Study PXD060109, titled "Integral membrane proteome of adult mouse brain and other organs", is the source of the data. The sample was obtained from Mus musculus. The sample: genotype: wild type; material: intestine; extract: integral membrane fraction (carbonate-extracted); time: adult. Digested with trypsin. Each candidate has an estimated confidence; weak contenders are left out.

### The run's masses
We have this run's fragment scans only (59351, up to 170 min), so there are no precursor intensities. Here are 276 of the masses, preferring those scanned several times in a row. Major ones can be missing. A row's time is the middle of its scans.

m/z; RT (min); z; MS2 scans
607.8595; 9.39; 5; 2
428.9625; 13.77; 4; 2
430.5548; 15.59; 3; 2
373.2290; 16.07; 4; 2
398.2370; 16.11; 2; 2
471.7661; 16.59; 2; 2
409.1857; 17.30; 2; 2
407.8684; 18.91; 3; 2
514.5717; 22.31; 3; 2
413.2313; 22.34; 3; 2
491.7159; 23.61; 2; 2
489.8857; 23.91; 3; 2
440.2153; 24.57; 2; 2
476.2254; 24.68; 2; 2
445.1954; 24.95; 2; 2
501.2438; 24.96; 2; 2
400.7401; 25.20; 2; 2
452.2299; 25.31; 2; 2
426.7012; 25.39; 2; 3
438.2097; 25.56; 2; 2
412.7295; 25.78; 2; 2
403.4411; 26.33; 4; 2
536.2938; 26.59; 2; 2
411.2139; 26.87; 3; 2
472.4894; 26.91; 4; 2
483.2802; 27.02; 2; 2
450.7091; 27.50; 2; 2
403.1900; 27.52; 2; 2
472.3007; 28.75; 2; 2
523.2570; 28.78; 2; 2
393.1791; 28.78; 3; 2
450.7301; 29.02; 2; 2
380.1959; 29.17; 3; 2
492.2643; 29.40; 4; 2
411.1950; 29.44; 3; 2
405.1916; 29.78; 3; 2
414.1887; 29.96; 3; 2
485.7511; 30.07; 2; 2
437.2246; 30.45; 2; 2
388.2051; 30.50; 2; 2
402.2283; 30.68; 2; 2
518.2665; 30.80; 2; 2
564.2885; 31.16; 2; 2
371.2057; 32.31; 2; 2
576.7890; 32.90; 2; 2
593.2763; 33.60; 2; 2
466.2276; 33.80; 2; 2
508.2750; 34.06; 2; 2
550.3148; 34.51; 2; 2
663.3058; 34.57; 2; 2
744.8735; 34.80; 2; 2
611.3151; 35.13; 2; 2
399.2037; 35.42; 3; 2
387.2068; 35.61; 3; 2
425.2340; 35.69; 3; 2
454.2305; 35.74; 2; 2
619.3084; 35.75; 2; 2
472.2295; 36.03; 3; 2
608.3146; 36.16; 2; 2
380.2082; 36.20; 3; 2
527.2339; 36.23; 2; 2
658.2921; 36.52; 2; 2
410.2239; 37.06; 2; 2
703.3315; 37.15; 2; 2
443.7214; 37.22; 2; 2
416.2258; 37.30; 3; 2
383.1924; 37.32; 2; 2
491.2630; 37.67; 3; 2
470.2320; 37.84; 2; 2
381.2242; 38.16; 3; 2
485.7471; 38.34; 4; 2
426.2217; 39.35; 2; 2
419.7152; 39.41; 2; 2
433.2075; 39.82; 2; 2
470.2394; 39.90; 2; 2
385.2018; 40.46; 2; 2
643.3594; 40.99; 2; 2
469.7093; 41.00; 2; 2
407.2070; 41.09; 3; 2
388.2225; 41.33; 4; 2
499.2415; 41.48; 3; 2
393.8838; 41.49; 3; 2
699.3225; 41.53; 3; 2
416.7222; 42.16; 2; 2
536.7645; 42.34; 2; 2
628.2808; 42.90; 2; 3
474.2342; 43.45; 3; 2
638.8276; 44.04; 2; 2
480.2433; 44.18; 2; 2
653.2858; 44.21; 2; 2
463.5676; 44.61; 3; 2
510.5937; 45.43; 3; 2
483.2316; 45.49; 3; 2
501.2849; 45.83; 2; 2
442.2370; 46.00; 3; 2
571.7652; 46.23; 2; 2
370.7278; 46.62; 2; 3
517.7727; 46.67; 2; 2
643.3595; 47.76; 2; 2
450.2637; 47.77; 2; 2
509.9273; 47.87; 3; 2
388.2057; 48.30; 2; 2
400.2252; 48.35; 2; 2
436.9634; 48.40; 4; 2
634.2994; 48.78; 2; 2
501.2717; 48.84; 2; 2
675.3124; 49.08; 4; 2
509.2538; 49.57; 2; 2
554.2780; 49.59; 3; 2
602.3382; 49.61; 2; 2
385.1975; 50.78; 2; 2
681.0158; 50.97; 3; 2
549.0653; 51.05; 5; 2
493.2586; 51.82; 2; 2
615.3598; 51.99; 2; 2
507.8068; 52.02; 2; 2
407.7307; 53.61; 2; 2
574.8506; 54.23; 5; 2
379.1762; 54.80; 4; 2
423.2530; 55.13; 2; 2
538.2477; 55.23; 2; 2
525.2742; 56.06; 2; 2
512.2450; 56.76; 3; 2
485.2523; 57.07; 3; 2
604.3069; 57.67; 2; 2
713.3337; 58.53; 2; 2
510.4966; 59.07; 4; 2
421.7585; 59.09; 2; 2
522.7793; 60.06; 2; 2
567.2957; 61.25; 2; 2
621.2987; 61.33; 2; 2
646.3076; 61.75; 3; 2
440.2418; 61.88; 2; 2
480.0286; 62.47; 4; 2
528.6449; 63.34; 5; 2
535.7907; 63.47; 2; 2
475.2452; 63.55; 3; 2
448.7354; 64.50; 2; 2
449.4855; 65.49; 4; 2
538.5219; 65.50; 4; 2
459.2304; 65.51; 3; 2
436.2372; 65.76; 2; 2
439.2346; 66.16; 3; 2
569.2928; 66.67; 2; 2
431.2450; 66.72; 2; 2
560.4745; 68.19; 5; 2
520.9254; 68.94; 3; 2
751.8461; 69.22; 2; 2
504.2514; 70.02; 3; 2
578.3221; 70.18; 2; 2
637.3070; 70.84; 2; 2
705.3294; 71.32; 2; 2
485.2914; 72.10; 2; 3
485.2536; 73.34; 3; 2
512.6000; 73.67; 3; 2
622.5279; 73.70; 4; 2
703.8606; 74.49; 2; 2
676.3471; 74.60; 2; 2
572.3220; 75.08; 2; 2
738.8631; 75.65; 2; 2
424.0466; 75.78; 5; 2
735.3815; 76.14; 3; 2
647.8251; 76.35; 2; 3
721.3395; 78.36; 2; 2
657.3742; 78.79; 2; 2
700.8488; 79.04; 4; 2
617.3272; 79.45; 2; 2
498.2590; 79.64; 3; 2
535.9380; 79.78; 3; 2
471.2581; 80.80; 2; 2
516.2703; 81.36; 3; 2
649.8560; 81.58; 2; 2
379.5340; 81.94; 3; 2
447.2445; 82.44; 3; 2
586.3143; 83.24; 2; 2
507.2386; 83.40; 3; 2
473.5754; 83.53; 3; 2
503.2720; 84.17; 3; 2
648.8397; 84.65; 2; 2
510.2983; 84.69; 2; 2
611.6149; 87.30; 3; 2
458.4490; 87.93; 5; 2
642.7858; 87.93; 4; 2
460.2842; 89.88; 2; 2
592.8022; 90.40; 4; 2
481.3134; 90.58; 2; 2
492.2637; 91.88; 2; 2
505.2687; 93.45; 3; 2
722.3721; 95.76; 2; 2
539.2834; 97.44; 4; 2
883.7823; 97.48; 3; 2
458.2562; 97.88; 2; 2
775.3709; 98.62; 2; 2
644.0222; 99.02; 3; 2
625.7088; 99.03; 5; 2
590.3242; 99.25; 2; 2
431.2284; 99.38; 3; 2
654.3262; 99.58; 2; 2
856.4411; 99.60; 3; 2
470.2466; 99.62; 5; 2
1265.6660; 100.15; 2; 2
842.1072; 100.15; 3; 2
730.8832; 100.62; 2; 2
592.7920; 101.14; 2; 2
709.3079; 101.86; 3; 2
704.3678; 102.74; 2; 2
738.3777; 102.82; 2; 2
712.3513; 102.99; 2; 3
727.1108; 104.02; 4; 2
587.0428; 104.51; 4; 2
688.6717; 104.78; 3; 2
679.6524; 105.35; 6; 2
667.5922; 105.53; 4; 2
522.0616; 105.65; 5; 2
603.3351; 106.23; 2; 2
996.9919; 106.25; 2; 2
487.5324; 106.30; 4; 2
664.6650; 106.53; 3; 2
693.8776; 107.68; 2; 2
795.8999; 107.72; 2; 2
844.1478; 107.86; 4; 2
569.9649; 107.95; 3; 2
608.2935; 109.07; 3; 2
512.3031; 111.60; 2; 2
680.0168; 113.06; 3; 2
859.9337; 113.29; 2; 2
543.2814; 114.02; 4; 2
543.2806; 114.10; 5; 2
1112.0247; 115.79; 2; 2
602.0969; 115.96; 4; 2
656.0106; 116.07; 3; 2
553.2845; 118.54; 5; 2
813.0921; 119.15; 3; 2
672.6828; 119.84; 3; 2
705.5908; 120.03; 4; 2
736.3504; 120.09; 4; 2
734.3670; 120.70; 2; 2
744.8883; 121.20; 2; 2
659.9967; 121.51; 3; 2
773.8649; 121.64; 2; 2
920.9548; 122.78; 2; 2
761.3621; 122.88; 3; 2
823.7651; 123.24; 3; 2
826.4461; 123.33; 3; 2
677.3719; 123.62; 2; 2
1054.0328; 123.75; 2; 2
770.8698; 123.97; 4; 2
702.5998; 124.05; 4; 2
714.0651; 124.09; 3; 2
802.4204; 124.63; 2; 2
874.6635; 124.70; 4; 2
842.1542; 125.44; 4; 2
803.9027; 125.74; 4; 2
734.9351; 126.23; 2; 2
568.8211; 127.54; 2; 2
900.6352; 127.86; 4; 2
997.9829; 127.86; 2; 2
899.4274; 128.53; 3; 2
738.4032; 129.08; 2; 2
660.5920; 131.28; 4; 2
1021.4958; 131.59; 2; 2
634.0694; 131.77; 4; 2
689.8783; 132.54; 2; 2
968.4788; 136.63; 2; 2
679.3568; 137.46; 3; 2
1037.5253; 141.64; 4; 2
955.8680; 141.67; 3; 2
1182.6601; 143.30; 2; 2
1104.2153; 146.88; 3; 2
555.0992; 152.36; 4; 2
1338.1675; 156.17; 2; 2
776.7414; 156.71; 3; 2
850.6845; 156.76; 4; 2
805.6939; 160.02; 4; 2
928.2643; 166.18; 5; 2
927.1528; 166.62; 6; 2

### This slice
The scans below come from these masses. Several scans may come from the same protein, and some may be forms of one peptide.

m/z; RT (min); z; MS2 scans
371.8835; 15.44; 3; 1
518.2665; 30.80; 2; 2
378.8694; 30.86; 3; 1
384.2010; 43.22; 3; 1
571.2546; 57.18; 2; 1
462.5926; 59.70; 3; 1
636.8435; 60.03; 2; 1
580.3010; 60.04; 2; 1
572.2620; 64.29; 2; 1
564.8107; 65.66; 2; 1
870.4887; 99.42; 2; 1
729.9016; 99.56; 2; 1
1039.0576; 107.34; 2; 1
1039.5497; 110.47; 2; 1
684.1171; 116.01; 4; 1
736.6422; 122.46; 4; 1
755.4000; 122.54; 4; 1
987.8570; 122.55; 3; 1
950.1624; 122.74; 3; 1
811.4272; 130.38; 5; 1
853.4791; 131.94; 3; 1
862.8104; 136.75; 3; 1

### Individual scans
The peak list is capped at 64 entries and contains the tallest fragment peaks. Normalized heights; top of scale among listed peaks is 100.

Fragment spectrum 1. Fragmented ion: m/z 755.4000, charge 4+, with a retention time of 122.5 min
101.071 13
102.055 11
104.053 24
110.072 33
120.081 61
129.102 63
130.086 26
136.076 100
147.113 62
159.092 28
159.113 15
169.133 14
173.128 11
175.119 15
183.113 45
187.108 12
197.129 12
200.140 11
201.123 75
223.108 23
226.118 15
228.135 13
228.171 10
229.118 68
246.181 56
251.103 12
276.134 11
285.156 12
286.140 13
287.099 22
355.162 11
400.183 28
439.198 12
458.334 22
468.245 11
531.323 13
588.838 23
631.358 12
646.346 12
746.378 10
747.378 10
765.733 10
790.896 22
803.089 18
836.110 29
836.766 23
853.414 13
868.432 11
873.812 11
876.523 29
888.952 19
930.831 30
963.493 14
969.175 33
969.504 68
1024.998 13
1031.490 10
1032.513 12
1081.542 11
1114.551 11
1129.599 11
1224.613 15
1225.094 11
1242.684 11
Fragment ions: {"120.081": "immonium F", "129.102": "y1-H2O", "130.086": "y1-NH3", "136.076": "immonium Y", "147.113": "y1", "159.113": "int VS-CO", "169.133": "int PV-CO", "173.128": "y3^2+", "187.108": "int VS", "197.129": "int PV", "200.140": "int NL-CO", "201.123": "a2", "228.135": "int NL", "228.171": "y2-H2O", "229.118": "b2", "246.181": "y2", "285.156": "int GNL", "286.140": "b3", "287.099": "int DGN", "400.183": "b4", "458.334": "y4", "531.323": "y9^2+", "588.838": "y10^2+", "646.346": "y11^2+", "747.378": "y13^2+", "790.896": "y14^2+", "803.089": "y21^3+", "836.110": "y22^3+", "873.812": "y23^3+", "876.523": "y8", "888.952": "y16^2+", "930.831": "y25^3+", "969.175": "y26^3+", "969.504": "y26^3+ M+1", "1242.684": "b11"}
Putative IDs:
#1 IDGNLVIRPYTPVSSDDDK[+57.0215]GFVDLVVK (70%)

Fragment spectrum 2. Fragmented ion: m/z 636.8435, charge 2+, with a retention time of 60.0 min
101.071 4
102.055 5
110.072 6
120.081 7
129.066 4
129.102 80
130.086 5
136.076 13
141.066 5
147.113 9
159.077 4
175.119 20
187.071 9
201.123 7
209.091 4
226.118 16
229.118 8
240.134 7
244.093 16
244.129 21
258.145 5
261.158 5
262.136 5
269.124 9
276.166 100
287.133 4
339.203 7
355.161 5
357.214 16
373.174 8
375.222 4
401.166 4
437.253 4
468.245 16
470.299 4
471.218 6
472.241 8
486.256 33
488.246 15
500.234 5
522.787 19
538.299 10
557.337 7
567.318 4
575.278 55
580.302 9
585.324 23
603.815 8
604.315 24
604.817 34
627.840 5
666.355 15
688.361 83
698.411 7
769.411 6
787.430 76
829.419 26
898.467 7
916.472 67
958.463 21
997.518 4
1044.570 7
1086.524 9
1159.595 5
Fragment ions: {"102.055": "immonium E", "175.119": "y1", "201.123": "a2", "229.118": "b2", "240.134": "int KE-H2O", "244.129": "int DK", "258.145": "int KE", "276.166": "y2", "339.203": "b3-H2O", "355.161": "int DKE-H2O", "357.214": "b3", "373.174": "int DKE", "401.166": "int SPDT", "468.245": "b4-H2O", "470.299": "int KEVI", "471.218": "y4-NH3", "472.241": "int DKEV", "486.256": "b4", "488.246": "y4", "522.787": "y9^2+", "567.318": "b5-H2O", "575.278": "y5", "580.302": "y10^2+", "585.324": "b5", "627.840": "precursor-H2O^2+", "688.361": "y6", "698.411": "b6", "787.430": "y7", "898.467": "y8-H2O", "916.472": "y8", "997.518": "b9", "1044.570": "y9", "1159.595": "y10"}
Putative IDs:
#1 IDKEVISPDTR (99%)

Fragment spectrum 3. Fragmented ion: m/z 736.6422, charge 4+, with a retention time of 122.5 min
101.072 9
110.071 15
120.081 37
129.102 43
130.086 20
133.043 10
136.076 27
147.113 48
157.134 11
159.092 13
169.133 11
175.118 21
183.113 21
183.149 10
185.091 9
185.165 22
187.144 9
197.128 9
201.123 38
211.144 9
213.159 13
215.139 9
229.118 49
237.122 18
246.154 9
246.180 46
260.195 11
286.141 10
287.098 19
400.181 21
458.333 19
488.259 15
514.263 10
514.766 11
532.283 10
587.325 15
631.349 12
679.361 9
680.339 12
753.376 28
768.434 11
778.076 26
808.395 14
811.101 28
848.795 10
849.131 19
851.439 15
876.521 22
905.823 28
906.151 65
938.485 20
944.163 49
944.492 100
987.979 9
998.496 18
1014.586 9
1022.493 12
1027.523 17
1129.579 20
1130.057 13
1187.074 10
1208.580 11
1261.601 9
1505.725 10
Fragment ions: {"120.081": "immonium F", "129.102": "y1-H2O", "130.086": "y1-NH3", "136.076": "immonium Y", "147.113": "y1", "169.133": "int PV-CO", "185.165": "int LV-CO", "197.128": "int PV", "201.123": "a2", "213.159": "int LV", "229.118": "b2", "246.180": "y2", "286.141": "b3", "287.098": "int DGN", "400.181": "b4", "458.333": "y4", "753.376": "y14^2+", "778.076": "y21^3+", "811.101": "y22^3+", "848.795": "y23^3+", "849.131": "y23^3+ M+1", "851.439": "y16^2+", "876.521": "y8", "905.823": "y25^3+", "906.151": "y25^3+ M+1", "944.163": "y26^3+", "944.492": "y26^3+ M+1", "1505.725": "y14"}
Putative IDs:
#1 IDGNLVIRPYTPVSSD[-18.0106]DDKGFVDLVVK (10%)
#2 IDGNLVIRPYTPVSSDD[-18.0106]DKGFVDLVVK (10%)
#3 IDGNLVIRPYTPVSSDDD[-18.0106]KGFVDLVVK (10%)

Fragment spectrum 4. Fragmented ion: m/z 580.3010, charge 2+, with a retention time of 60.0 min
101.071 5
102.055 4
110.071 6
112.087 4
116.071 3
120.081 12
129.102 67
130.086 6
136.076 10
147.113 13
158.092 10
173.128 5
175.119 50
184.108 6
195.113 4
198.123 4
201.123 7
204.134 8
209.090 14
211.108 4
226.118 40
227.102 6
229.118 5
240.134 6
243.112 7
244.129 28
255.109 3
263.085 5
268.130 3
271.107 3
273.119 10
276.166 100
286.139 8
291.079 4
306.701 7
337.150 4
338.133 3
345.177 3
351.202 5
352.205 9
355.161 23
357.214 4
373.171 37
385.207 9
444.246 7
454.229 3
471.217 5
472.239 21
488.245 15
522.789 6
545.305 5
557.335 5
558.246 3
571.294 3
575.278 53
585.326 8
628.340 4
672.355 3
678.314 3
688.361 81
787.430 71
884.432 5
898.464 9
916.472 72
Relative to scan 2, the neutral mass is about 113.08 Da lighter. Recurring here: that scan's y1, y2, y4, y5, y6, y7, y8 and y9^2+. Shifted by that mass: that scan's b3 to 244.129 (b2 here), b4 to 373.171 (b3 here), b5 to 472.239 (b4 here), b6 to 585.326 (b5 here), b9 to 884.432 (b8 here).
Fragment ions: {"102.055": "immonium E", "112.087": "immonium R-NH3", "158.092": "y1-NH3", "173.128": "int IS-CO", "175.119": "y1", "201.123": "int IS", "211.108": "int EV-H2O", "226.118": "b2-H2O", "227.102": "b2-NH3", "229.118": "int EV", "244.129": "b2", "276.166": "y2", "345.177": "a3", "355.161": "b3-H2O", "357.214": "int KEV", "373.171": "b3", "385.207": "b7^2+", "444.246": "a4", "454.229": "b4-H2O", "471.217": "y4-NH3", "472.239": "b4", "488.245": "y4", "522.789": "y9^2+", "558.246": "y5-NH3", "571.294": "precursor-H2O^2+", "575.278": "y5", "585.326": "b5", "672.355": "b6", "688.361": "y6", "787.430": "y7", "884.432": "b8", "898.464": "y8-H2O", "916.472": "y8"}
Putative IDs:
#1 DKEVISPDTR (99%)

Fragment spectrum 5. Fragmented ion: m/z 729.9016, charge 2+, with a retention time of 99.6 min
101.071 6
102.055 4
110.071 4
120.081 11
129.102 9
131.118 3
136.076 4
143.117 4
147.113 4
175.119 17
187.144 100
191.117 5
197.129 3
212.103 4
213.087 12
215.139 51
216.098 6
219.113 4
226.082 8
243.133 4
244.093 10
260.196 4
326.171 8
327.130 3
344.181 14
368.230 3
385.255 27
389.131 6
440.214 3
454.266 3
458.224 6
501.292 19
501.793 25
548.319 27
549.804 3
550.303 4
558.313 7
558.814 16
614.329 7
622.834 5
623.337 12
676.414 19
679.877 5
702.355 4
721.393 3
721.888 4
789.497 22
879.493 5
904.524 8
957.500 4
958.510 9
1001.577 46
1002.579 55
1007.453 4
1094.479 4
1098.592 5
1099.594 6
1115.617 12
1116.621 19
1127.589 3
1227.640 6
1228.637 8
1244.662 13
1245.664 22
Fragment ions: {"102.055": "immonium E", "136.076": "immonium Y", "175.119": "y1", "187.144": "a2", "197.129": "b2-H2O", "212.103": "int NP", "213.087": "int PD", "215.139": "b2", "216.098": "int EN-CO", "226.082": "int EN-H2O", "243.133": "int LE", "244.093": "int EN", "326.171": "b3-H2O", "327.130": "int NPD", "344.181": "b3", "368.230": "y3-NH3", "385.255": "y3", "440.214": "b4-H2O", "454.266": "int PDIK", "458.224": "b4", "501.292": "y8^2+", "548.319": "y4", "549.804": "y9-NH3^2+", "550.303": "y9-NH3^2+ M+1", "558.313": "y9^2+", "622.834": "y10^2+", "676.414": "y5", "721.393": "precursor-NH3^2+", "721.888": "precursor-NH3^2+ M+1", "789.497": "y6", "904.524": "y7", "1001.577": "y8", "1002.579": "y8 M+1", "1098.592": "y9-NH3", "1099.594": "y9-NH3 M+1", "1115.617": "y9", "1227.640": "y10-NH3", "1228.637": "y10-NH3 M+1", "1244.662": "y10"}
Putative IDs:
#1 TLENPDIKYPLR (99%)

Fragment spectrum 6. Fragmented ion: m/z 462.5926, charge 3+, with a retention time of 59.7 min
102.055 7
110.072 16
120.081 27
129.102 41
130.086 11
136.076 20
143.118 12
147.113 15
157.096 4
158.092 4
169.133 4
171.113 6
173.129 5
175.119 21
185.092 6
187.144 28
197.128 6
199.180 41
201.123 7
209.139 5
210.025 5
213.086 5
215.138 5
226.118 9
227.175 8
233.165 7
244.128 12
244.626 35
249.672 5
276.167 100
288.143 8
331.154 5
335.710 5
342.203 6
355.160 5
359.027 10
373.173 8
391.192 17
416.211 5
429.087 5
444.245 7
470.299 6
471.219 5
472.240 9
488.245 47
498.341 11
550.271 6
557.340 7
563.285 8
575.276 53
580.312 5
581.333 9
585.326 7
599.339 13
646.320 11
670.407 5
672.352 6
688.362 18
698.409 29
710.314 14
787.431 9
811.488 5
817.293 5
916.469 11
Compared with scan 2, the neutral mass is about 113.08 Da heavier. Recurring here: that scan's y1, y2, y4, y5, y6, y7 and y8. Moved by the same mass: that scan's b2 to 342.203 (b3 here), b3 to 470.299 (b4 here), b4 to 599.339 (b5 here), b5 to 698.409 (b6 here), b6 to 811.488 (b7 here).
Fragment ions: {"102.055": "immonium E", "157.096": "int SP-CO", "158.092": "y1-NH3", "173.129": "int IS-CO", "175.119": "y1", "185.092": "int SP", "199.180": "a2", "201.123": "int IS", "213.086": "int PD", "227.175": "b2", "244.128": "int DK", "244.626": "y4^2+", "276.167": "y2", "288.143": "y5^2+", "342.203": "b3", "355.160": "int DKE-H2O", "373.173": "int DKE", "391.192": "y3", "470.299": "b4", "471.219": "y4-NH3", "472.240": "int DKEV", "488.245": "y4", "575.276": "y5", "581.333": "b5-H2O", "599.339": "b5", "688.362": "y6", "698.409": "b6", "787.431": "y7", "811.488": "b7", "916.469": "y8"}
Putative IDs:
#1 LIDKEVISPDTR (99%)

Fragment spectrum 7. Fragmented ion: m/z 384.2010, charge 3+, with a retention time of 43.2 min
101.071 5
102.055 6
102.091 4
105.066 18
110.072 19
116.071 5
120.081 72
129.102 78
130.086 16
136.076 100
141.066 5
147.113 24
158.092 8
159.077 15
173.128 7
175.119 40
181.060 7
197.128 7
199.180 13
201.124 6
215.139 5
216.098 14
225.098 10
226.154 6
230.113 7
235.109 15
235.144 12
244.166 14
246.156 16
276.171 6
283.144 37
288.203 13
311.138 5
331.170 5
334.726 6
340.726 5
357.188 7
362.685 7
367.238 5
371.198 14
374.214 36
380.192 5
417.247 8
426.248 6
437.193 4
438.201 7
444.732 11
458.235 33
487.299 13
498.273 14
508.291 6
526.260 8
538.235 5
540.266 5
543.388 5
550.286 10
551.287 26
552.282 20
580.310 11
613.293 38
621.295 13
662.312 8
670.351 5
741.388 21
Fragment ions: {"110.072": "immonium H", "120.081": "immonium F", "129.102": "y1-H2O", "130.086": "y1-NH3", "136.076": "immonium Y", "147.113": "y1", "226.154": "y2-H2O", "235.144": "a2", "244.166": "y2", "362.685": "y6-NH3^2+", "371.198": "y6^2+", "380.192": "y3-NH3", "444.732": "y7^2+", "526.260": "y8^2+", "613.293": "y5", "741.388": "y6"}
Putative IDs:
#1 VYFKDTH[+15.9949]PK (75%)

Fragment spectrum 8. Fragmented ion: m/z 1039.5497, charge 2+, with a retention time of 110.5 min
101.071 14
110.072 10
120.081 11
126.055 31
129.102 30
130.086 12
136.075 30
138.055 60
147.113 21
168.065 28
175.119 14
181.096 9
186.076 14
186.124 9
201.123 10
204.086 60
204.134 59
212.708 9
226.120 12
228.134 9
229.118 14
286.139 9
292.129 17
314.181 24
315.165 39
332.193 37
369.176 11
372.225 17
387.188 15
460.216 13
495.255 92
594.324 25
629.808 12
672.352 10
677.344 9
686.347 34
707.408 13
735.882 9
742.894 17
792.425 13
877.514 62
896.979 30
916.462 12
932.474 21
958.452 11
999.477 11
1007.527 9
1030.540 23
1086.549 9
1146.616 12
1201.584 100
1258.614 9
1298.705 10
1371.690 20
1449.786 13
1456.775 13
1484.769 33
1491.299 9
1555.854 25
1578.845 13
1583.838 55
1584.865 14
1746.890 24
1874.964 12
Fragment ions: {"101.071": "immonium Q", "120.081": "immonium F", "129.102": "y1-H2O", "130.086": "y1-NH3", "136.075": "immonium Y", "147.113": "y1", "186.124": "y2-H2O", "204.134": "y2", "286.139": "b3", "292.129": "int YQ", "314.181": "y3-H2O", "315.165": "y3-NH3", "332.193": "y3", "369.176": "b4-H2O", "387.188": "b4", "495.255": "y4", "594.324": "y5", "629.808": "b12^2+", "677.344": "b13-H2O^2+", "686.347": "b13^2+", "707.408": "y6", "742.894": "b14^2+", "792.425": "b15^2+", "877.514": "y8", "896.979": "y16^2+", "932.474": "b8", "1030.540": "precursor-H2O^2+", "1086.549": "b10", "1146.616": "y11", "1201.584": "b11", "1258.614": "b12", "1371.690": "b13", "1449.786": "y13", "1456.775": "a14", "1484.769": "b14", "1555.854": "a15", "1583.838": "b15", "1746.890": "b16", "1874.964": "b17"}
Putative IDs:
#1 IGDTIEFRGPN[+0.9840]GLLVYQGK (98%)

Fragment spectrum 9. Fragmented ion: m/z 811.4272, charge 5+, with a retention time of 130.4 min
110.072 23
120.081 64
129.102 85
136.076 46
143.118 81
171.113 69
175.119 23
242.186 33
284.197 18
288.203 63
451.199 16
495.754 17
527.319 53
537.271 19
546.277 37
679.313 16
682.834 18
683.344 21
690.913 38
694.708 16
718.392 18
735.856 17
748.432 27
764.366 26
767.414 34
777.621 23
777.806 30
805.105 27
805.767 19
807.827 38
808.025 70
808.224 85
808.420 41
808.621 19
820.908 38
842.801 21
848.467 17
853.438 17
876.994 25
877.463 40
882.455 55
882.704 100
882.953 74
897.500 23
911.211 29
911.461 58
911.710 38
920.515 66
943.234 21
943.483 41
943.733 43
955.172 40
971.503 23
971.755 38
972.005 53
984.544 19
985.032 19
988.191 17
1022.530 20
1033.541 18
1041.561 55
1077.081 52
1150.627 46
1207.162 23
Fragment ions: {"110.072": "immonium H", "120.081": "immonium F", "136.076": "immonium Y", "143.118": "a2", "171.113": "b2", "175.119": "y1", "242.186": "int LK", "284.197": "b3", "288.203": "y2", "451.199": "int C[+71.0371]YL", "495.754": "b9^2+", "527.319": "b5", "537.271": "b10-H2O^2+", "682.834": "b12^2+", "690.913": "y11^2+", "694.708": "y17^3+", "718.392": "y18^3+", "748.432": "y12^2+", "764.366": "b13^2+", "767.414": "y19^3+", "805.105": "y20^3+", "807.827": "precursor-H2O^5+", "808.025": "precursor-NH3^5+", "808.224": "precursor-NH3^5+ M+1", "808.420": "precursor-NH3^5+ M+2", "808.621": "precursor-NH3^5+ M+3", "820.908": "b14^2+", "842.801": "y21^3+", "853.438": "b8", "876.994": "y14^2+", "920.515": "y15^2+", "955.172": "y23^3+", "984.544": "y16^2+", "988.191": "y24^3+", "1041.561": "y8", "1077.081": "y18^2+", "1150.627": "y19^2+", "1207.162": "y20^2+"}
Putative IDs:
#1 AVLKDPNDHTVC[+71.0371]YLLFANQSEKDILLRPELEELR (85%)

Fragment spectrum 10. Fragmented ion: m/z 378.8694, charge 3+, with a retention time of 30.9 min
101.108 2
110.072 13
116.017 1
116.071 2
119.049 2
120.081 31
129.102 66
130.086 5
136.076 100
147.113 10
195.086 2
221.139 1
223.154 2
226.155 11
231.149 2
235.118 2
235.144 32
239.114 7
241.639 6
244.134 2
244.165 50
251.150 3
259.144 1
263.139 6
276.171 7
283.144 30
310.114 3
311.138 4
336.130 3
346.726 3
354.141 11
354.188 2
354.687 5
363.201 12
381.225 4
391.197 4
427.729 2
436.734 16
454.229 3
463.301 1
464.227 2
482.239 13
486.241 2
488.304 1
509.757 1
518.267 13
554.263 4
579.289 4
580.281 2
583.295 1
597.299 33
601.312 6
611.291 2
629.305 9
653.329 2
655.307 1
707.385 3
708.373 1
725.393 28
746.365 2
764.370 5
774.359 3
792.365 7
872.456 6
Fragment ions: {"101.108": "immonium K", "110.072": "immonium H", "120.081": "immonium F", "129.102": "y1-H2O", "130.086": "y1-NH3", "136.076": "immonium Y", "147.113": "y1", "226.155": "y2-H2O", "235.118": "int HP", "235.144": "a2", "239.114": "int TH", "241.639": "y4^2+", "244.165": "y2", "263.139": "b2", "276.171": "int FK", "283.144": "int YF-CO", "311.138": "int YF", "336.130": "int DTH-H2O", "354.141": "int DTH", "354.687": "y6-NH3^2+", "363.201": "y6^2+", "381.225": "y3", "391.197": "int FKD", "427.729": "y7-H2O^2+", "436.734": "y7^2+", "482.239": "int KDTH", "509.757": "y8-NH3^2+", "518.267": "y8^2+", "554.263": "int YFKD", "579.289": "y5-H2O", "597.299": "y5", "653.329": "b5", "707.385": "y6-H2O", "708.373": "y6-NH3", "725.393": "y6", "872.456": "y7"}
Putative IDs:
#1 VYFKDTHPK (99%)

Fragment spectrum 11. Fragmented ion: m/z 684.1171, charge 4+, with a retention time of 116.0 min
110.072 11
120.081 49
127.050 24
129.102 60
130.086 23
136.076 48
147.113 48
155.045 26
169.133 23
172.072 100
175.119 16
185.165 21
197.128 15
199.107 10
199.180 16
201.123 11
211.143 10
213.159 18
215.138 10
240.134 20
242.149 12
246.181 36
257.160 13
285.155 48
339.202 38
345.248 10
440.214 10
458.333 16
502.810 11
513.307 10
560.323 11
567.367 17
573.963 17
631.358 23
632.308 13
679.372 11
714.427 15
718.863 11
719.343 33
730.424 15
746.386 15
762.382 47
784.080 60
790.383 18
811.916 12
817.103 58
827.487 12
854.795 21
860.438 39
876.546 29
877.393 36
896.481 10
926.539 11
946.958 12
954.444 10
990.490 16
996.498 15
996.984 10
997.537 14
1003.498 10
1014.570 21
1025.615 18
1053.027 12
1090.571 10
Fragment ions: {"120.081": "immonium F", "129.102": "y1-H2O", "130.086": "y1-NH3", "136.076": "immonium Y", "147.113": "y1", "155.045": "b2-NH3", "169.133": "int PV-CO", "172.072": "b2", "185.165": "int LV-CO", "197.128": "int PV", "199.107": "int TP", "213.159": "int LV", "246.181": "y2", "257.160": "a3", "285.155": "b3", "345.248": "y3", "458.333": "y4", "502.810": "y9^2+", "560.323": "y10^2+", "573.963": "y16^3+", "718.863": "y13^2+", "746.386": "y20^3+", "762.382": "y14^2+", "784.080": "y21^3+", "811.916": "y15^2+", "817.103": "y22^3+", "854.795": "y23^3+", "860.438": "y16^2+", "997.537": "b9-NH3", "1014.570": "b9"}
Putative IDs:
#1 GNLVIRPYTPVSSDDDKGFVDLVVK (99%)

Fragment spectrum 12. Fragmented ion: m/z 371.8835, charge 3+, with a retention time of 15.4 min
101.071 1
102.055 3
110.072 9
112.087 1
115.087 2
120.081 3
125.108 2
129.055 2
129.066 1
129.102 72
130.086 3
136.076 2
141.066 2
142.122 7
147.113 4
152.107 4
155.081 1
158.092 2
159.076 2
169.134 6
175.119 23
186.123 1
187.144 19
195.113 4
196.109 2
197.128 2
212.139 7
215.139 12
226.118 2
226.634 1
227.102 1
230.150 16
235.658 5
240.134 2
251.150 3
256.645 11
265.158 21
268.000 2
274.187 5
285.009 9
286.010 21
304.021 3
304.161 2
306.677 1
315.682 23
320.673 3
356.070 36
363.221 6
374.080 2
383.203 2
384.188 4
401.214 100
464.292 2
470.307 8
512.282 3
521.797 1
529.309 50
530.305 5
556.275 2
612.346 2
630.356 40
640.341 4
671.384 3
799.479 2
Fragment ions: {"112.087": "immonium R-NH3", "158.092": "y1-NH3", "159.076": "a2", "175.119": "y1", "235.658": "y4^2+", "256.645": "b5-H2O^2+", "274.187": "y2", "464.292": "y8^2+", "470.307": "y4", "512.282": "b5-H2O", "671.384": "y6", "799.479": "y7"}
Putative IDs:
#1 ADKKSNPVVR (90%)

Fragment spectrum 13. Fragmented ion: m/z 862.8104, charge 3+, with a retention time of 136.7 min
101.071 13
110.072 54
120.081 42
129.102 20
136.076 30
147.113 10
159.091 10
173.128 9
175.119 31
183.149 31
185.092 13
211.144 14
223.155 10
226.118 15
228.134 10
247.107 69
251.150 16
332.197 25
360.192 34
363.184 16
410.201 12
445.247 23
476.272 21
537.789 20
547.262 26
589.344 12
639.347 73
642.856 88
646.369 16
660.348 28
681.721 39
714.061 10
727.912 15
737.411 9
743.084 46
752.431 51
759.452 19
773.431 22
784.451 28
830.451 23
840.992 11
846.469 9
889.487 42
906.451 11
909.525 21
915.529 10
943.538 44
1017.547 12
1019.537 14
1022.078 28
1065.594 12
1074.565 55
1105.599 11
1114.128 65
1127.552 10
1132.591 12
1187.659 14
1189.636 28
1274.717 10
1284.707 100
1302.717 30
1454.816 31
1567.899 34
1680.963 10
Fragment ions: {"101.071": "immonium Q", "110.072": "immonium H", "120.081": "immonium F", "136.076": "immonium Y", "175.119": "y1", "183.149": "int LP-CO", "185.092": "int PS", "211.144": "int LP", "223.155": "int HI-CO", "226.118": "int PQ", "247.107": "b2", "251.150": "int HI", "332.197": "a3", "360.192": "b3", "410.201": "int PSPQ", "445.247": "y7^2+", "537.789": "y9^2+", "547.262": "int PSPQH", "589.344": "int PQHIL", "639.347": "y5", "642.856": "y11^2+", "646.369": "int PQHILG", "660.348": "int PSPQHI", "727.912": "y13^2+", "743.084": "y20^3+", "752.431": "y6", "784.451": "y14^2+", "840.992": "y15^2+", "889.487": "y7", "906.451": "b8", "909.525": "y16^2+", "1017.547": "y8", "1019.537": "b9", "1022.078": "y18^2+", "1065.594": "y19^2+", "1074.565": "y9", "1105.599": "y20-NH3^2+", "1114.128": "y20^2+", "1187.659": "y10", "1189.636": "b11", "1284.707": "y11", "1302.717": "b12", "1454.816": "y13", "1567.899": "y14"}
Putative IDs:
#1 [+27.9949]-FALPSPQHILGLPIGQHIYLSTR (75%)

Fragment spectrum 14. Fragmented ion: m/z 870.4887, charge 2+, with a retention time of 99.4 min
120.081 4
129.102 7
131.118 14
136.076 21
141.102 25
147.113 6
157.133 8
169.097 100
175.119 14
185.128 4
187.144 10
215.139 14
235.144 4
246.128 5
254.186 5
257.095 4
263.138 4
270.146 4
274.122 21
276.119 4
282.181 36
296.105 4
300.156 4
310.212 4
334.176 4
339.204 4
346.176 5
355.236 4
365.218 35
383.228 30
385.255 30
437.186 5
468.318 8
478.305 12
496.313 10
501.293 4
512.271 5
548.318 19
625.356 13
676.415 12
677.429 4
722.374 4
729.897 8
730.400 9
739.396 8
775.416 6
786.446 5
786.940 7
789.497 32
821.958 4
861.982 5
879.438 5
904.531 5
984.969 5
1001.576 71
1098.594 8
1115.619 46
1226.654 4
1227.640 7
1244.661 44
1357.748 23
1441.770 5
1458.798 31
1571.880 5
Against scan 5, this peptide measures about 281.17 Da heavier. Recurring here: scan 5's y4, y5, y6, y7, y8, y8^2+, y9 and y10. Moved by the same mass: that scan's b2 to 496.313 (b5 here), b3 to 625.356 (b6 here), b4 to 739.396 (b7 here).
Fragment ions: {"136.076": "immonium Y", "141.102": "a2", "157.133": "int AI-CO", "169.097": "b2", "175.119": "y1", "185.128": "int AI", "187.144": "int IT-CO", "215.139": "int IT", "254.186": "a3", "282.181": "b3", "355.236": "a4", "365.218": "b4-H2O", "383.228": "b4", "385.255": "y3", "468.318": "a5", "478.305": "b5-H2O", "496.313": "b5", "501.293": "y8^2+", "548.318": "y4", "625.356": "b6", "676.415": "y5", "722.374": "b7-NH3", "729.897": "y12^2+", "730.400": "y12^2+ M+1", "739.396": "b7", "786.446": "y13^2+", "789.497": "y6", "821.958": "y14^2+", "861.982": "precursor-NH3^2+", "904.531": "y7", "1001.576": "y8", "1098.594": "y9-NH3", "1115.619": "y9", "1226.654": "y10-H2O", "1227.640": "y10-NH3", "1244.661": "y10", "1357.748": "y11", "1441.770": "y12-NH3", "1458.798": "y12", "1571.880": "y13"}
Putative IDs:
#1 PAITLENPDIKYPLR (99%)

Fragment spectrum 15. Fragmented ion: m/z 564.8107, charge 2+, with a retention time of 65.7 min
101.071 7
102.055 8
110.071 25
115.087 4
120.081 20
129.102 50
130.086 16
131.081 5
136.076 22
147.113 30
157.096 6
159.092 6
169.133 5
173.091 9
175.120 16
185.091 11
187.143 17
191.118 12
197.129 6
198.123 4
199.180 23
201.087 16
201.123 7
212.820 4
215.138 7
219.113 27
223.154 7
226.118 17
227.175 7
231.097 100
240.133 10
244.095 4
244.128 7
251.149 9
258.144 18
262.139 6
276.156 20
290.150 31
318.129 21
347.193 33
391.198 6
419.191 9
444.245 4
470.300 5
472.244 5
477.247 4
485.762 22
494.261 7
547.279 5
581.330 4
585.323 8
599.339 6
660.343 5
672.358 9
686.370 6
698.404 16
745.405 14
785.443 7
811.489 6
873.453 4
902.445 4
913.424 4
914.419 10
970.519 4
Compared with scan 6, the neutral mass is about 257.15 Da lighter. Shared peaks include scan 6's b2, b4, b5, b6 and b7. Moved by the same mass: scan 6's y4 to 231.097 (y2 here), y5 to 318.129 (y3 here).
Fragment ions: {"102.055": "immonium E", "199.180": "a2", "227.175": "b2", "231.097": "y2", "318.129": "y3", "470.300": "b4", "581.330": "b5-H2O", "599.339": "b5", "698.404": "b6", "811.489": "b7", "902.445": "y8"}
Putative IDs:
#1 LIDKEVISPD (99%)

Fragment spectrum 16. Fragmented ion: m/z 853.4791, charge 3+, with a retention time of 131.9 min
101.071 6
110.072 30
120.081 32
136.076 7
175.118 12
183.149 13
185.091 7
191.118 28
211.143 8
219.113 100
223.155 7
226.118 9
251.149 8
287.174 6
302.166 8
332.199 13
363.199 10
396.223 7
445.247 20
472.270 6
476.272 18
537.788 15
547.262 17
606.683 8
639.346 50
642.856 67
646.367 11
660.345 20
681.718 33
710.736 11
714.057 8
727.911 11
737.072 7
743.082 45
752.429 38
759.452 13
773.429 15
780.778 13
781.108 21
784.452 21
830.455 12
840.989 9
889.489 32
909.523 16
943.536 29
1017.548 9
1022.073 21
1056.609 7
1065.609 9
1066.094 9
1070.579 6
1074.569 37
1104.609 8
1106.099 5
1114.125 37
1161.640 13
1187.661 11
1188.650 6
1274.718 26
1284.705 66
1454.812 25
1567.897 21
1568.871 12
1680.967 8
Fragment ions: {"101.071": "immonium Q", "110.072": "immonium H", "120.081": "immonium F", "136.076": "immonium Y", "175.118": "y1", "183.149": "int LP-CO", "185.091": "int PS", "191.118": "a2", "211.143": "int LP", "219.113": "b2", "223.155": "int HI-CO", "226.118": "int PQ", "251.149": "int HI", "332.199": "b3", "363.199": "y3", "396.223": "int PIGQ", "445.247": "y7^2+", "537.788": "y9^2+", "547.262": "int PSPQH", "639.346": "y5", "642.856": "y11^2+", "646.367": "int PQHILG", "660.345": "int PSPQHI", "727.911": "y13^2+", "743.082": "y20^3+", "752.429": "y6", "780.778": "y21^3+", "781.108": "y21^3+ M+1", "784.452": "y14^2+", "840.989": "y15^2+", "889.489": "y7", "909.523": "y16^2+", "1017.548": "y8", "1022.073": "y18^2+", "1074.569": "y9", "1104.609": "b10", "1114.125": "y20^2+", "1161.640": "b11", "1187.661": "y10", "1274.718": "b12", "1284.705": "y11", "1454.812": "y13", "1567.897": "y14", "1680.967": "y15"}
Putative IDs:
#1 FALPSPQHILGLPIGQHIYLSTR (99%)

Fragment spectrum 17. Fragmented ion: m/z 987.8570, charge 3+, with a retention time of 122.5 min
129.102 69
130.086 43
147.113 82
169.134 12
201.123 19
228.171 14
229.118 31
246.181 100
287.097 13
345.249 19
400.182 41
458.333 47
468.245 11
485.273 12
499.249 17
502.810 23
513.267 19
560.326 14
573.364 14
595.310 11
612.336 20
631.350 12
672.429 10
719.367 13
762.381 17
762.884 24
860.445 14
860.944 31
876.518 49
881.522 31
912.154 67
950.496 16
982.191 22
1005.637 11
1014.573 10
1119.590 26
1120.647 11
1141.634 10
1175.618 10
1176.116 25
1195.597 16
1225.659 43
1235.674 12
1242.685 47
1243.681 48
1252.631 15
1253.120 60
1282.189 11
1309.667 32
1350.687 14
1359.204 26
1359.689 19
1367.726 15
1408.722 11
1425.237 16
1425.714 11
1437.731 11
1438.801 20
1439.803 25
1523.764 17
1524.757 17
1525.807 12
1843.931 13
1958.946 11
Relative to scan 11, the neutral mass is about 228.11 Da heavier. Recurring here: scan 11's y1, y2, y3, y4, y9^2+, y10^2+, y14^2+ and y16^2+. Moved by the same mass: scan 11's b2 to 400.182 (b4 here), b3 to 513.267 (b5 here), b9 to 1242.685 (b11 here).
Fragment ions: {"129.102": "y1-H2O", "130.086": "y1-NH3", "147.113": "y1", "201.123": "a2", "228.171": "y2-H2O", "229.118": "b2", "246.181": "y2", "287.097": "int DGN", "345.249": "y3", "400.182": "b4", "458.333": "y4", "485.273": "a5", "502.810": "y9^2+", "513.267": "b5", "560.326": "y10^2+", "573.364": "y5", "595.310": "b6-NH3", "612.336": "b6", "672.429": "y6", "762.381": "y14^2+", "762.884": "y14^2+ M+1", "860.445": "y16^2+", "876.518": "y8", "881.522": "b8", "1141.634": "b10", "1175.618": "y21^2+", "1176.116": "y21^2+ M+1", "1225.659": "b11-NH3", "1242.685": "b11", "1243.681": "b11 M+1", "1438.801": "b13", "1439.803": "b13 M+1", "1523.764": "y14", "1524.757": "y14 M+1"}
Putative IDs:
#1 IDGNLVIRPYTPVSSDDDKGFVDLVVK (99%)

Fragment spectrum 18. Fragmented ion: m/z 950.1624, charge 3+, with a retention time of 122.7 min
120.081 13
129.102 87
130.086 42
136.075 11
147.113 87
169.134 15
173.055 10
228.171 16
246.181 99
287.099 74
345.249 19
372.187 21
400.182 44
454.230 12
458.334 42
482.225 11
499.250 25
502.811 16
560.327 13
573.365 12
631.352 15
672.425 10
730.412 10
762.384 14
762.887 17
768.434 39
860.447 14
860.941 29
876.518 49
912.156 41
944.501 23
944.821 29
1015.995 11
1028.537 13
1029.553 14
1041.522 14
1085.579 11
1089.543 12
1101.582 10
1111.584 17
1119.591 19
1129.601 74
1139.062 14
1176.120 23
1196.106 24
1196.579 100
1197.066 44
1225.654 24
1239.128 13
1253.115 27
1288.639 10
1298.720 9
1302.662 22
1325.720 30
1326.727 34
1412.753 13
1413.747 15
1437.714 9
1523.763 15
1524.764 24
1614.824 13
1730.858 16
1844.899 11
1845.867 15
Compared with scan 17, this peptide measures about 113.08 Da lighter. Shared peaks include scan 17's y5, y6, y8, y9^2+, y10^2+, y14, y14^2+ and y16^2+. Shifted by that mass: scan 17's b4 to 287.099 (b3 here), b5 to 400.182 (b4 here), b6 to 499.250 (b5 here), b8 to 768.434 (b7 here), b11 to 1129.601 (b10 here).
Fragment ions: {"120.081": "immonium F", "129.102": "y1-H2O", "130.086": "y1-NH3", "136.075": "immonium Y", "147.113": "y1", "173.055": "b2", "228.171": "y2-H2O", "246.181": "y2", "287.099": "b3", "345.249": "y3", "372.187": "a4", "400.182": "b4", "458.334": "y4", "482.225": "b5-NH3", "499.250": "b5", "502.811": "y9^2+", "560.327": "y10^2+", "573.365": "y5", "672.425": "y6", "762.384": "y14^2+", "762.887": "y14^2+ M+1", "768.434": "b7", "860.447": "y16^2+", "876.518": "y8", "1111.584": "b10-H2O", "1129.601": "b10", "1325.720": "b12", "1326.727": "b12 M+1", "1412.753": "b13", "1413.747": "b13 M+1", "1523.763": "y14", "1524.764": "y14 M+1", "1614.824": "b15"}
Putative IDs:
#1 DGNLVIRPYTPVSSDDDKGFVDLVVK (99%)

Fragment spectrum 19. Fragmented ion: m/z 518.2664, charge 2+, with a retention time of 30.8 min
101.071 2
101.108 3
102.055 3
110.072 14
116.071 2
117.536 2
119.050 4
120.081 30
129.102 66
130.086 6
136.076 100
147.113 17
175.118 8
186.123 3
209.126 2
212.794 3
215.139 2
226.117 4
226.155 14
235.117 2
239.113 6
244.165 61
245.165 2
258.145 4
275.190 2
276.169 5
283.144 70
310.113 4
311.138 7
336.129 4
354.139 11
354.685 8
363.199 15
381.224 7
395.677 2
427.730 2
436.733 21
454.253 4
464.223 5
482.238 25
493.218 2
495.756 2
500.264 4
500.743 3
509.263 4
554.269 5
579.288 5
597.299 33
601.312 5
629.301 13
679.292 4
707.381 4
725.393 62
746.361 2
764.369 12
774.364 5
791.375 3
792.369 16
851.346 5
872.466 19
Compared with scan 10, the neutral mass is about 99.07 Da lighter. Shared peaks include scan 10's y1, y2, y3, y5, y6, y6^2+, y7 and y7^2+.
Fragment ions: {"101.108": "immonium K", "110.072": "immonium H", "120.081": "immonium F", "129.102": "y1-H2O", "130.086": "y1-NH3", "136.076": "immonium Y", "147.113": "y1", "226.155": "y2-H2O", "235.117": "int HP", "239.113": "int TH", "244.165": "y2", "276.169": "int FK", "283.144": "a2", "311.138": "b2", "336.129": "int DTH-H2O", "354.139": "int DTH", "354.685": "y6-NH3^2+", "363.199": "y6^2+", "381.224": "y3", "427.730": "y7-H2O^2+", "436.733": "y7^2+", "482.238": "int KDTH", "509.263": "precursor-H2O^2+", "579.288": "y5-H2O", "597.299": "y5", "707.381": "y6-H2O", "725.393": "y6", "764.369": "a6", "774.364": "b6-H2O", "792.369": "b6", "872.466": "y7"}
Putative IDs:
#1 YFKDTHPK (99%)

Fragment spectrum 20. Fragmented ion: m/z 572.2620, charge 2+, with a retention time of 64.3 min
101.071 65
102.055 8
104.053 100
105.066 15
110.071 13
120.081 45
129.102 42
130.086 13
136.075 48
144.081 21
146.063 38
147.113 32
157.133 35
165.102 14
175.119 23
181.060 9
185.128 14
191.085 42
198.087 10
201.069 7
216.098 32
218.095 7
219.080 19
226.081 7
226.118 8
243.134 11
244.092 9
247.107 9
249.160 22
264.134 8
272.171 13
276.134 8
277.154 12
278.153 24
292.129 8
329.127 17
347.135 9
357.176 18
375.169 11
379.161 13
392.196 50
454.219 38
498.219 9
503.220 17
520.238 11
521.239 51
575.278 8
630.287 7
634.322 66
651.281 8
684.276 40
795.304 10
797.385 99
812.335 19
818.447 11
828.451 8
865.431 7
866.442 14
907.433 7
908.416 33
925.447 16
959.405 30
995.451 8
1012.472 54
Fragment ions: {"101.071": "immonium Q", "102.055": "immonium E", "104.053": "immonium M", "129.102": "y1-H2O", "130.086": "y1-NH3", "136.075": "immonium Y", "147.113": "y1", "191.085": "a2", "198.087": "int SQ-H2O", "201.069": "b2-H2O", "216.098": "int SQ", "219.080": "b2", "226.081": "int EN-H2O", "243.134": "int LE", "244.092": "int EN", "249.160": "int YL-CO", "264.134": "int QY-CO", "277.154": "int YL", "278.153": "y2", "292.129": "int QY", "329.127": "b3-H2O", "347.135": "b3", "357.176": "int LEN", "375.169": "y3-NH3", "379.161": "int SQY", "392.196": "y3", "454.219": "y7-H2O^2+", "520.238": "int YLEN", "521.239": "y4", "634.322": "y5", "797.385": "y6", "907.433": "y7-H2O", "908.416": "y7-NH3", "925.447": "y7", "995.451": "y8-NH3", "1012.472": "y8"}
Putative IDs:
#1 MSQYLENMK (99%)

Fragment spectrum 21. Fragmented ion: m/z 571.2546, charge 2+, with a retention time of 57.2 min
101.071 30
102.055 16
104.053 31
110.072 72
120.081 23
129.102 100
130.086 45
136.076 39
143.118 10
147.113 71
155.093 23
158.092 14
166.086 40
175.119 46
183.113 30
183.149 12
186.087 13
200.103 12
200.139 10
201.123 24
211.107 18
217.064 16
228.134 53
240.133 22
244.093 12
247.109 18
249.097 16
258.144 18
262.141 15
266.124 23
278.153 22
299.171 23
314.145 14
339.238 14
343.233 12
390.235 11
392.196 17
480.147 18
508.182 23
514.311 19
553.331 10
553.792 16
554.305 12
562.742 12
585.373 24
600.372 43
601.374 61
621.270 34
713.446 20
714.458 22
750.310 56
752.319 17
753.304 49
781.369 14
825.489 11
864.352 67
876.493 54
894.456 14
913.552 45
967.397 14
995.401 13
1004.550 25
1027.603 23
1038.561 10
Compared with scan 20, the neutral mass is about 2.01 Da lighter. Shared peaks include that scan's y1, y2 and y3. Shifted by that mass: that scan's b2 to 217.064.
Fragment ions: {"101.071": "immonium Q", "102.055": "immonium E", "104.053": "immonium M", "129.102": "y1-H2O", "130.086": "y1-NH3", "136.076": "immonium Y", "147.113": "y1", "217.064": "b2", "278.153": "y2", "392.196": "y3", "508.182": "b4", "562.742": "precursor-NH3^2+", "621.270": "b5", "750.310": "b6", "864.352": "b7", "967.397": "a8", "995.401": "b8"}
Putative IDs:
#1 M[+15.9949]S[-18.0106]QYLENMK (80%)
#2 M[+15.9949]SQYLE[-18.0106]NMK (5%)

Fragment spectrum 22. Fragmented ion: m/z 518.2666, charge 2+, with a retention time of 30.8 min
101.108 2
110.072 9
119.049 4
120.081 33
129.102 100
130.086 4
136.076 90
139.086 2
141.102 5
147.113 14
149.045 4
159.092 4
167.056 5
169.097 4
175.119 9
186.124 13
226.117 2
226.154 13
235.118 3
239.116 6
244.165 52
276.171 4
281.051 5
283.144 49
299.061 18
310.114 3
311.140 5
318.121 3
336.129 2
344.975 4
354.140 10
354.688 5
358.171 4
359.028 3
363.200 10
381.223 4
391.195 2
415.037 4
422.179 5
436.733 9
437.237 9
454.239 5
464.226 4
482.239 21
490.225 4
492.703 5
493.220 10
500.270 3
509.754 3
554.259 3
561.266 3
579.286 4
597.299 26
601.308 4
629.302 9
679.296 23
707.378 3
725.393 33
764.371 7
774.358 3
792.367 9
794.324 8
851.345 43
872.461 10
The same precursor as scan 19 and at about the same time. The peaks in common include that scan's y1, y2, y3, y5, y6, y6^2+, y7 and y7^2+.
Fragment ions: {"101.108": "immonium K", "110.072": "immonium H", "120.081": "immonium F", "129.102": "y1-H2O", "130.086": "y1-NH3", "136.076": "immonium Y", "147.113": "y1", "226.154": "y2-H2O", "235.118": "int HP", "244.165": "y2", "276.171": "int FK", "283.144": "a2", "311.140": "b2", "336.129": "int DTH-H2O", "354.140": "int DTH", "354.688": "y6-NH3^2+", "363.200": "y6^2+", "381.223": "y3", "391.195": "int FKD", "436.733": "y7^2+", "437.237": "y7^2+ M+1", "482.239": "int KDTH", "509.754": "precursor-NH3^2+", "554.259": "b4", "579.286": "y5-H2O", "597.299": "y5", "707.378": "y6-H2O", "725.393": "y6", "764.371": "a6", "774.358": "b6-H2O", "792.367": "b6", "872.461": "y7"}
Putative IDs:
#1 YFKDTHPK (99%)

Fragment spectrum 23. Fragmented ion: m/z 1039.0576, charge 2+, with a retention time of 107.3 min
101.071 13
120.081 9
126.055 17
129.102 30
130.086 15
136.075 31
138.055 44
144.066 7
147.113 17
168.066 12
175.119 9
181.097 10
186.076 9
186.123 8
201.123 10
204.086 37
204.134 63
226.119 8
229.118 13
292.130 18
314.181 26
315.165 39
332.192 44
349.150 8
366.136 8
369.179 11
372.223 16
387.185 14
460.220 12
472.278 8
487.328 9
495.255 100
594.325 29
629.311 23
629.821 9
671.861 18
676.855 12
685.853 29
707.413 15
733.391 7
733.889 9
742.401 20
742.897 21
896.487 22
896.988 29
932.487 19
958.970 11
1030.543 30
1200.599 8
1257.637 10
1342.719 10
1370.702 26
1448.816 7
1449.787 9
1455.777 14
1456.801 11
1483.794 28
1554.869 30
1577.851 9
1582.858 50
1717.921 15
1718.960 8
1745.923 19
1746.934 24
Relative to scan 8, the neutral mass is about 0.98 Da lighter. Recurring here: that scan's b4, b8, y1, y2, y3, y4, y5 and y6. Moved by the same mass, divided by the ion's charge: that scan's b11 to 1200.599, b12 to 1257.637, b13 to 1370.702, b13^2+ to 685.853, b14 to 1483.794.
Fragment ions: {"101.071": "immonium Q", "120.081": "immonium F", "129.102": "y1-H2O", "130.086": "y1-NH3", "136.075": "immonium Y", "147.113": "y1", "186.123": "y2-H2O", "204.134": "y2", "292.130": "int YQ", "314.181": "y3-H2O", "315.165": "y3-NH3", "332.192": "y3", "349.150": "int YQG", "369.179": "b4-H2O", "387.185": "b4", "495.255": "y4", "594.325": "y5", "629.311": "b6", "676.855": "b13-H2O^2+", "685.853": "b13^2+", "707.413": "y6", "733.391": "b14-H2O^2+", "733.889": "b14-NH3^2+", "742.401": "b14^2+", "742.897": "b14^2+ M+1", "896.487": "y16^2+", "896.988": "y16^2+ M+1", "932.487": "b8", "1030.543": "precursor-NH3^2+", "1200.599": "b11", "1257.637": "b12", "1342.719": "a13", "1370.702": "b13", "1448.816": "y13", "1483.794": "b14", "1554.869": "a15", "1577.851": "y14", "1582.858": "b15", "1717.921": "a16", "1745.923": "b16", "1746.934": "b16 M+1"}
Putative IDs:
#1 IGDTIEFRGPNGLLVYQGK (99%)

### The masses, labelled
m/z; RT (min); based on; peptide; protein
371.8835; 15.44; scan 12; ADKKSNPVVR; Cyb5r3
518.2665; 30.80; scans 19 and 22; YFKDTHPK; Cyb5r3
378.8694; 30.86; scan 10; VYFKDTHPK; Cyb5r3
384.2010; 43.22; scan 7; VYFKDTH[+15.9949]PK (uncertain); Cyb5r3, if the peptide is right
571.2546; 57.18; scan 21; M[+15.9949]S[-18.0106]QYLENMK (site uncertain); Cyb5r3
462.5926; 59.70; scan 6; LIDKEVISPDTR; Cyb5r3
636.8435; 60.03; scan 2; IDKEVISPDTR; Cyb5r3
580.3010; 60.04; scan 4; DKEVISPDTR; Cyb5r3
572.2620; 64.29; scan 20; MSQYLENMK; Cyb5r3
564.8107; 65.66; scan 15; LIDKEVISPD; Cyb5r3
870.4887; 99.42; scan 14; PAITLENPDIKYPLR; Cyb5r3
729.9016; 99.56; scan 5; TLENPDIKYPLR; Cyb5r3
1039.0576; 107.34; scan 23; IGDTIEFRGPNGLLVYQGK; Cyb5r3
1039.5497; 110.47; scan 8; IGDTIEFRGPN[+0.9840]GLLVYQGK; Cyb5r3
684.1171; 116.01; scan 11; GNLVIRPYTPVSSDDDKGFVDLVVK; Cyb5r3
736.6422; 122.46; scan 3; IDGNLVIRPYTPVSSD[-18.0106]DDKGFVDLVVK (only a guess); Cyb5r3, if the peptide is right
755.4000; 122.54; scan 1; IDGNLVIRPYTPVSSDDDK[+57.0215]GFVDLVVK (uncertain); Cyb5r3, if the peptide is right
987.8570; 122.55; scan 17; IDGNLVIRPYTPVSSDDDKGFVDLVVK; Cyb5r3
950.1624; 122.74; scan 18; DGNLVIRPYTPVSSDDDKGFVDLVVK; Cyb5r3
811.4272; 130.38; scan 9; AVLKDPNDHTVC[+71.0371]YLLFANQSEKDILLRPELEELR; Cyb5r3
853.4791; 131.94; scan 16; FALPSPQHILGLPIGQHIYLSTR; Cyb5r3
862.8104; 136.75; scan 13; [+27.9949]-FALPSPQHILGLPIGQHIYLSTR (uncertain); Cyb5r3, if the peptide is right

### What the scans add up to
- Scans 2, 4, 5, 6, 8, 9, 10, 11, 12, 14, 15, 16, 17, 18, 19, 20, 21, 22 and 23: 16 peptides of NADH-cytochrome b5 reductase 3 (Cyb5r3, Q9DCN2). These scans cover residues 32-58, 62-120, 127-154, 161-170 and 193-226 of its 301 residues. Scans 1, 3, 7 and 13 may belong here too.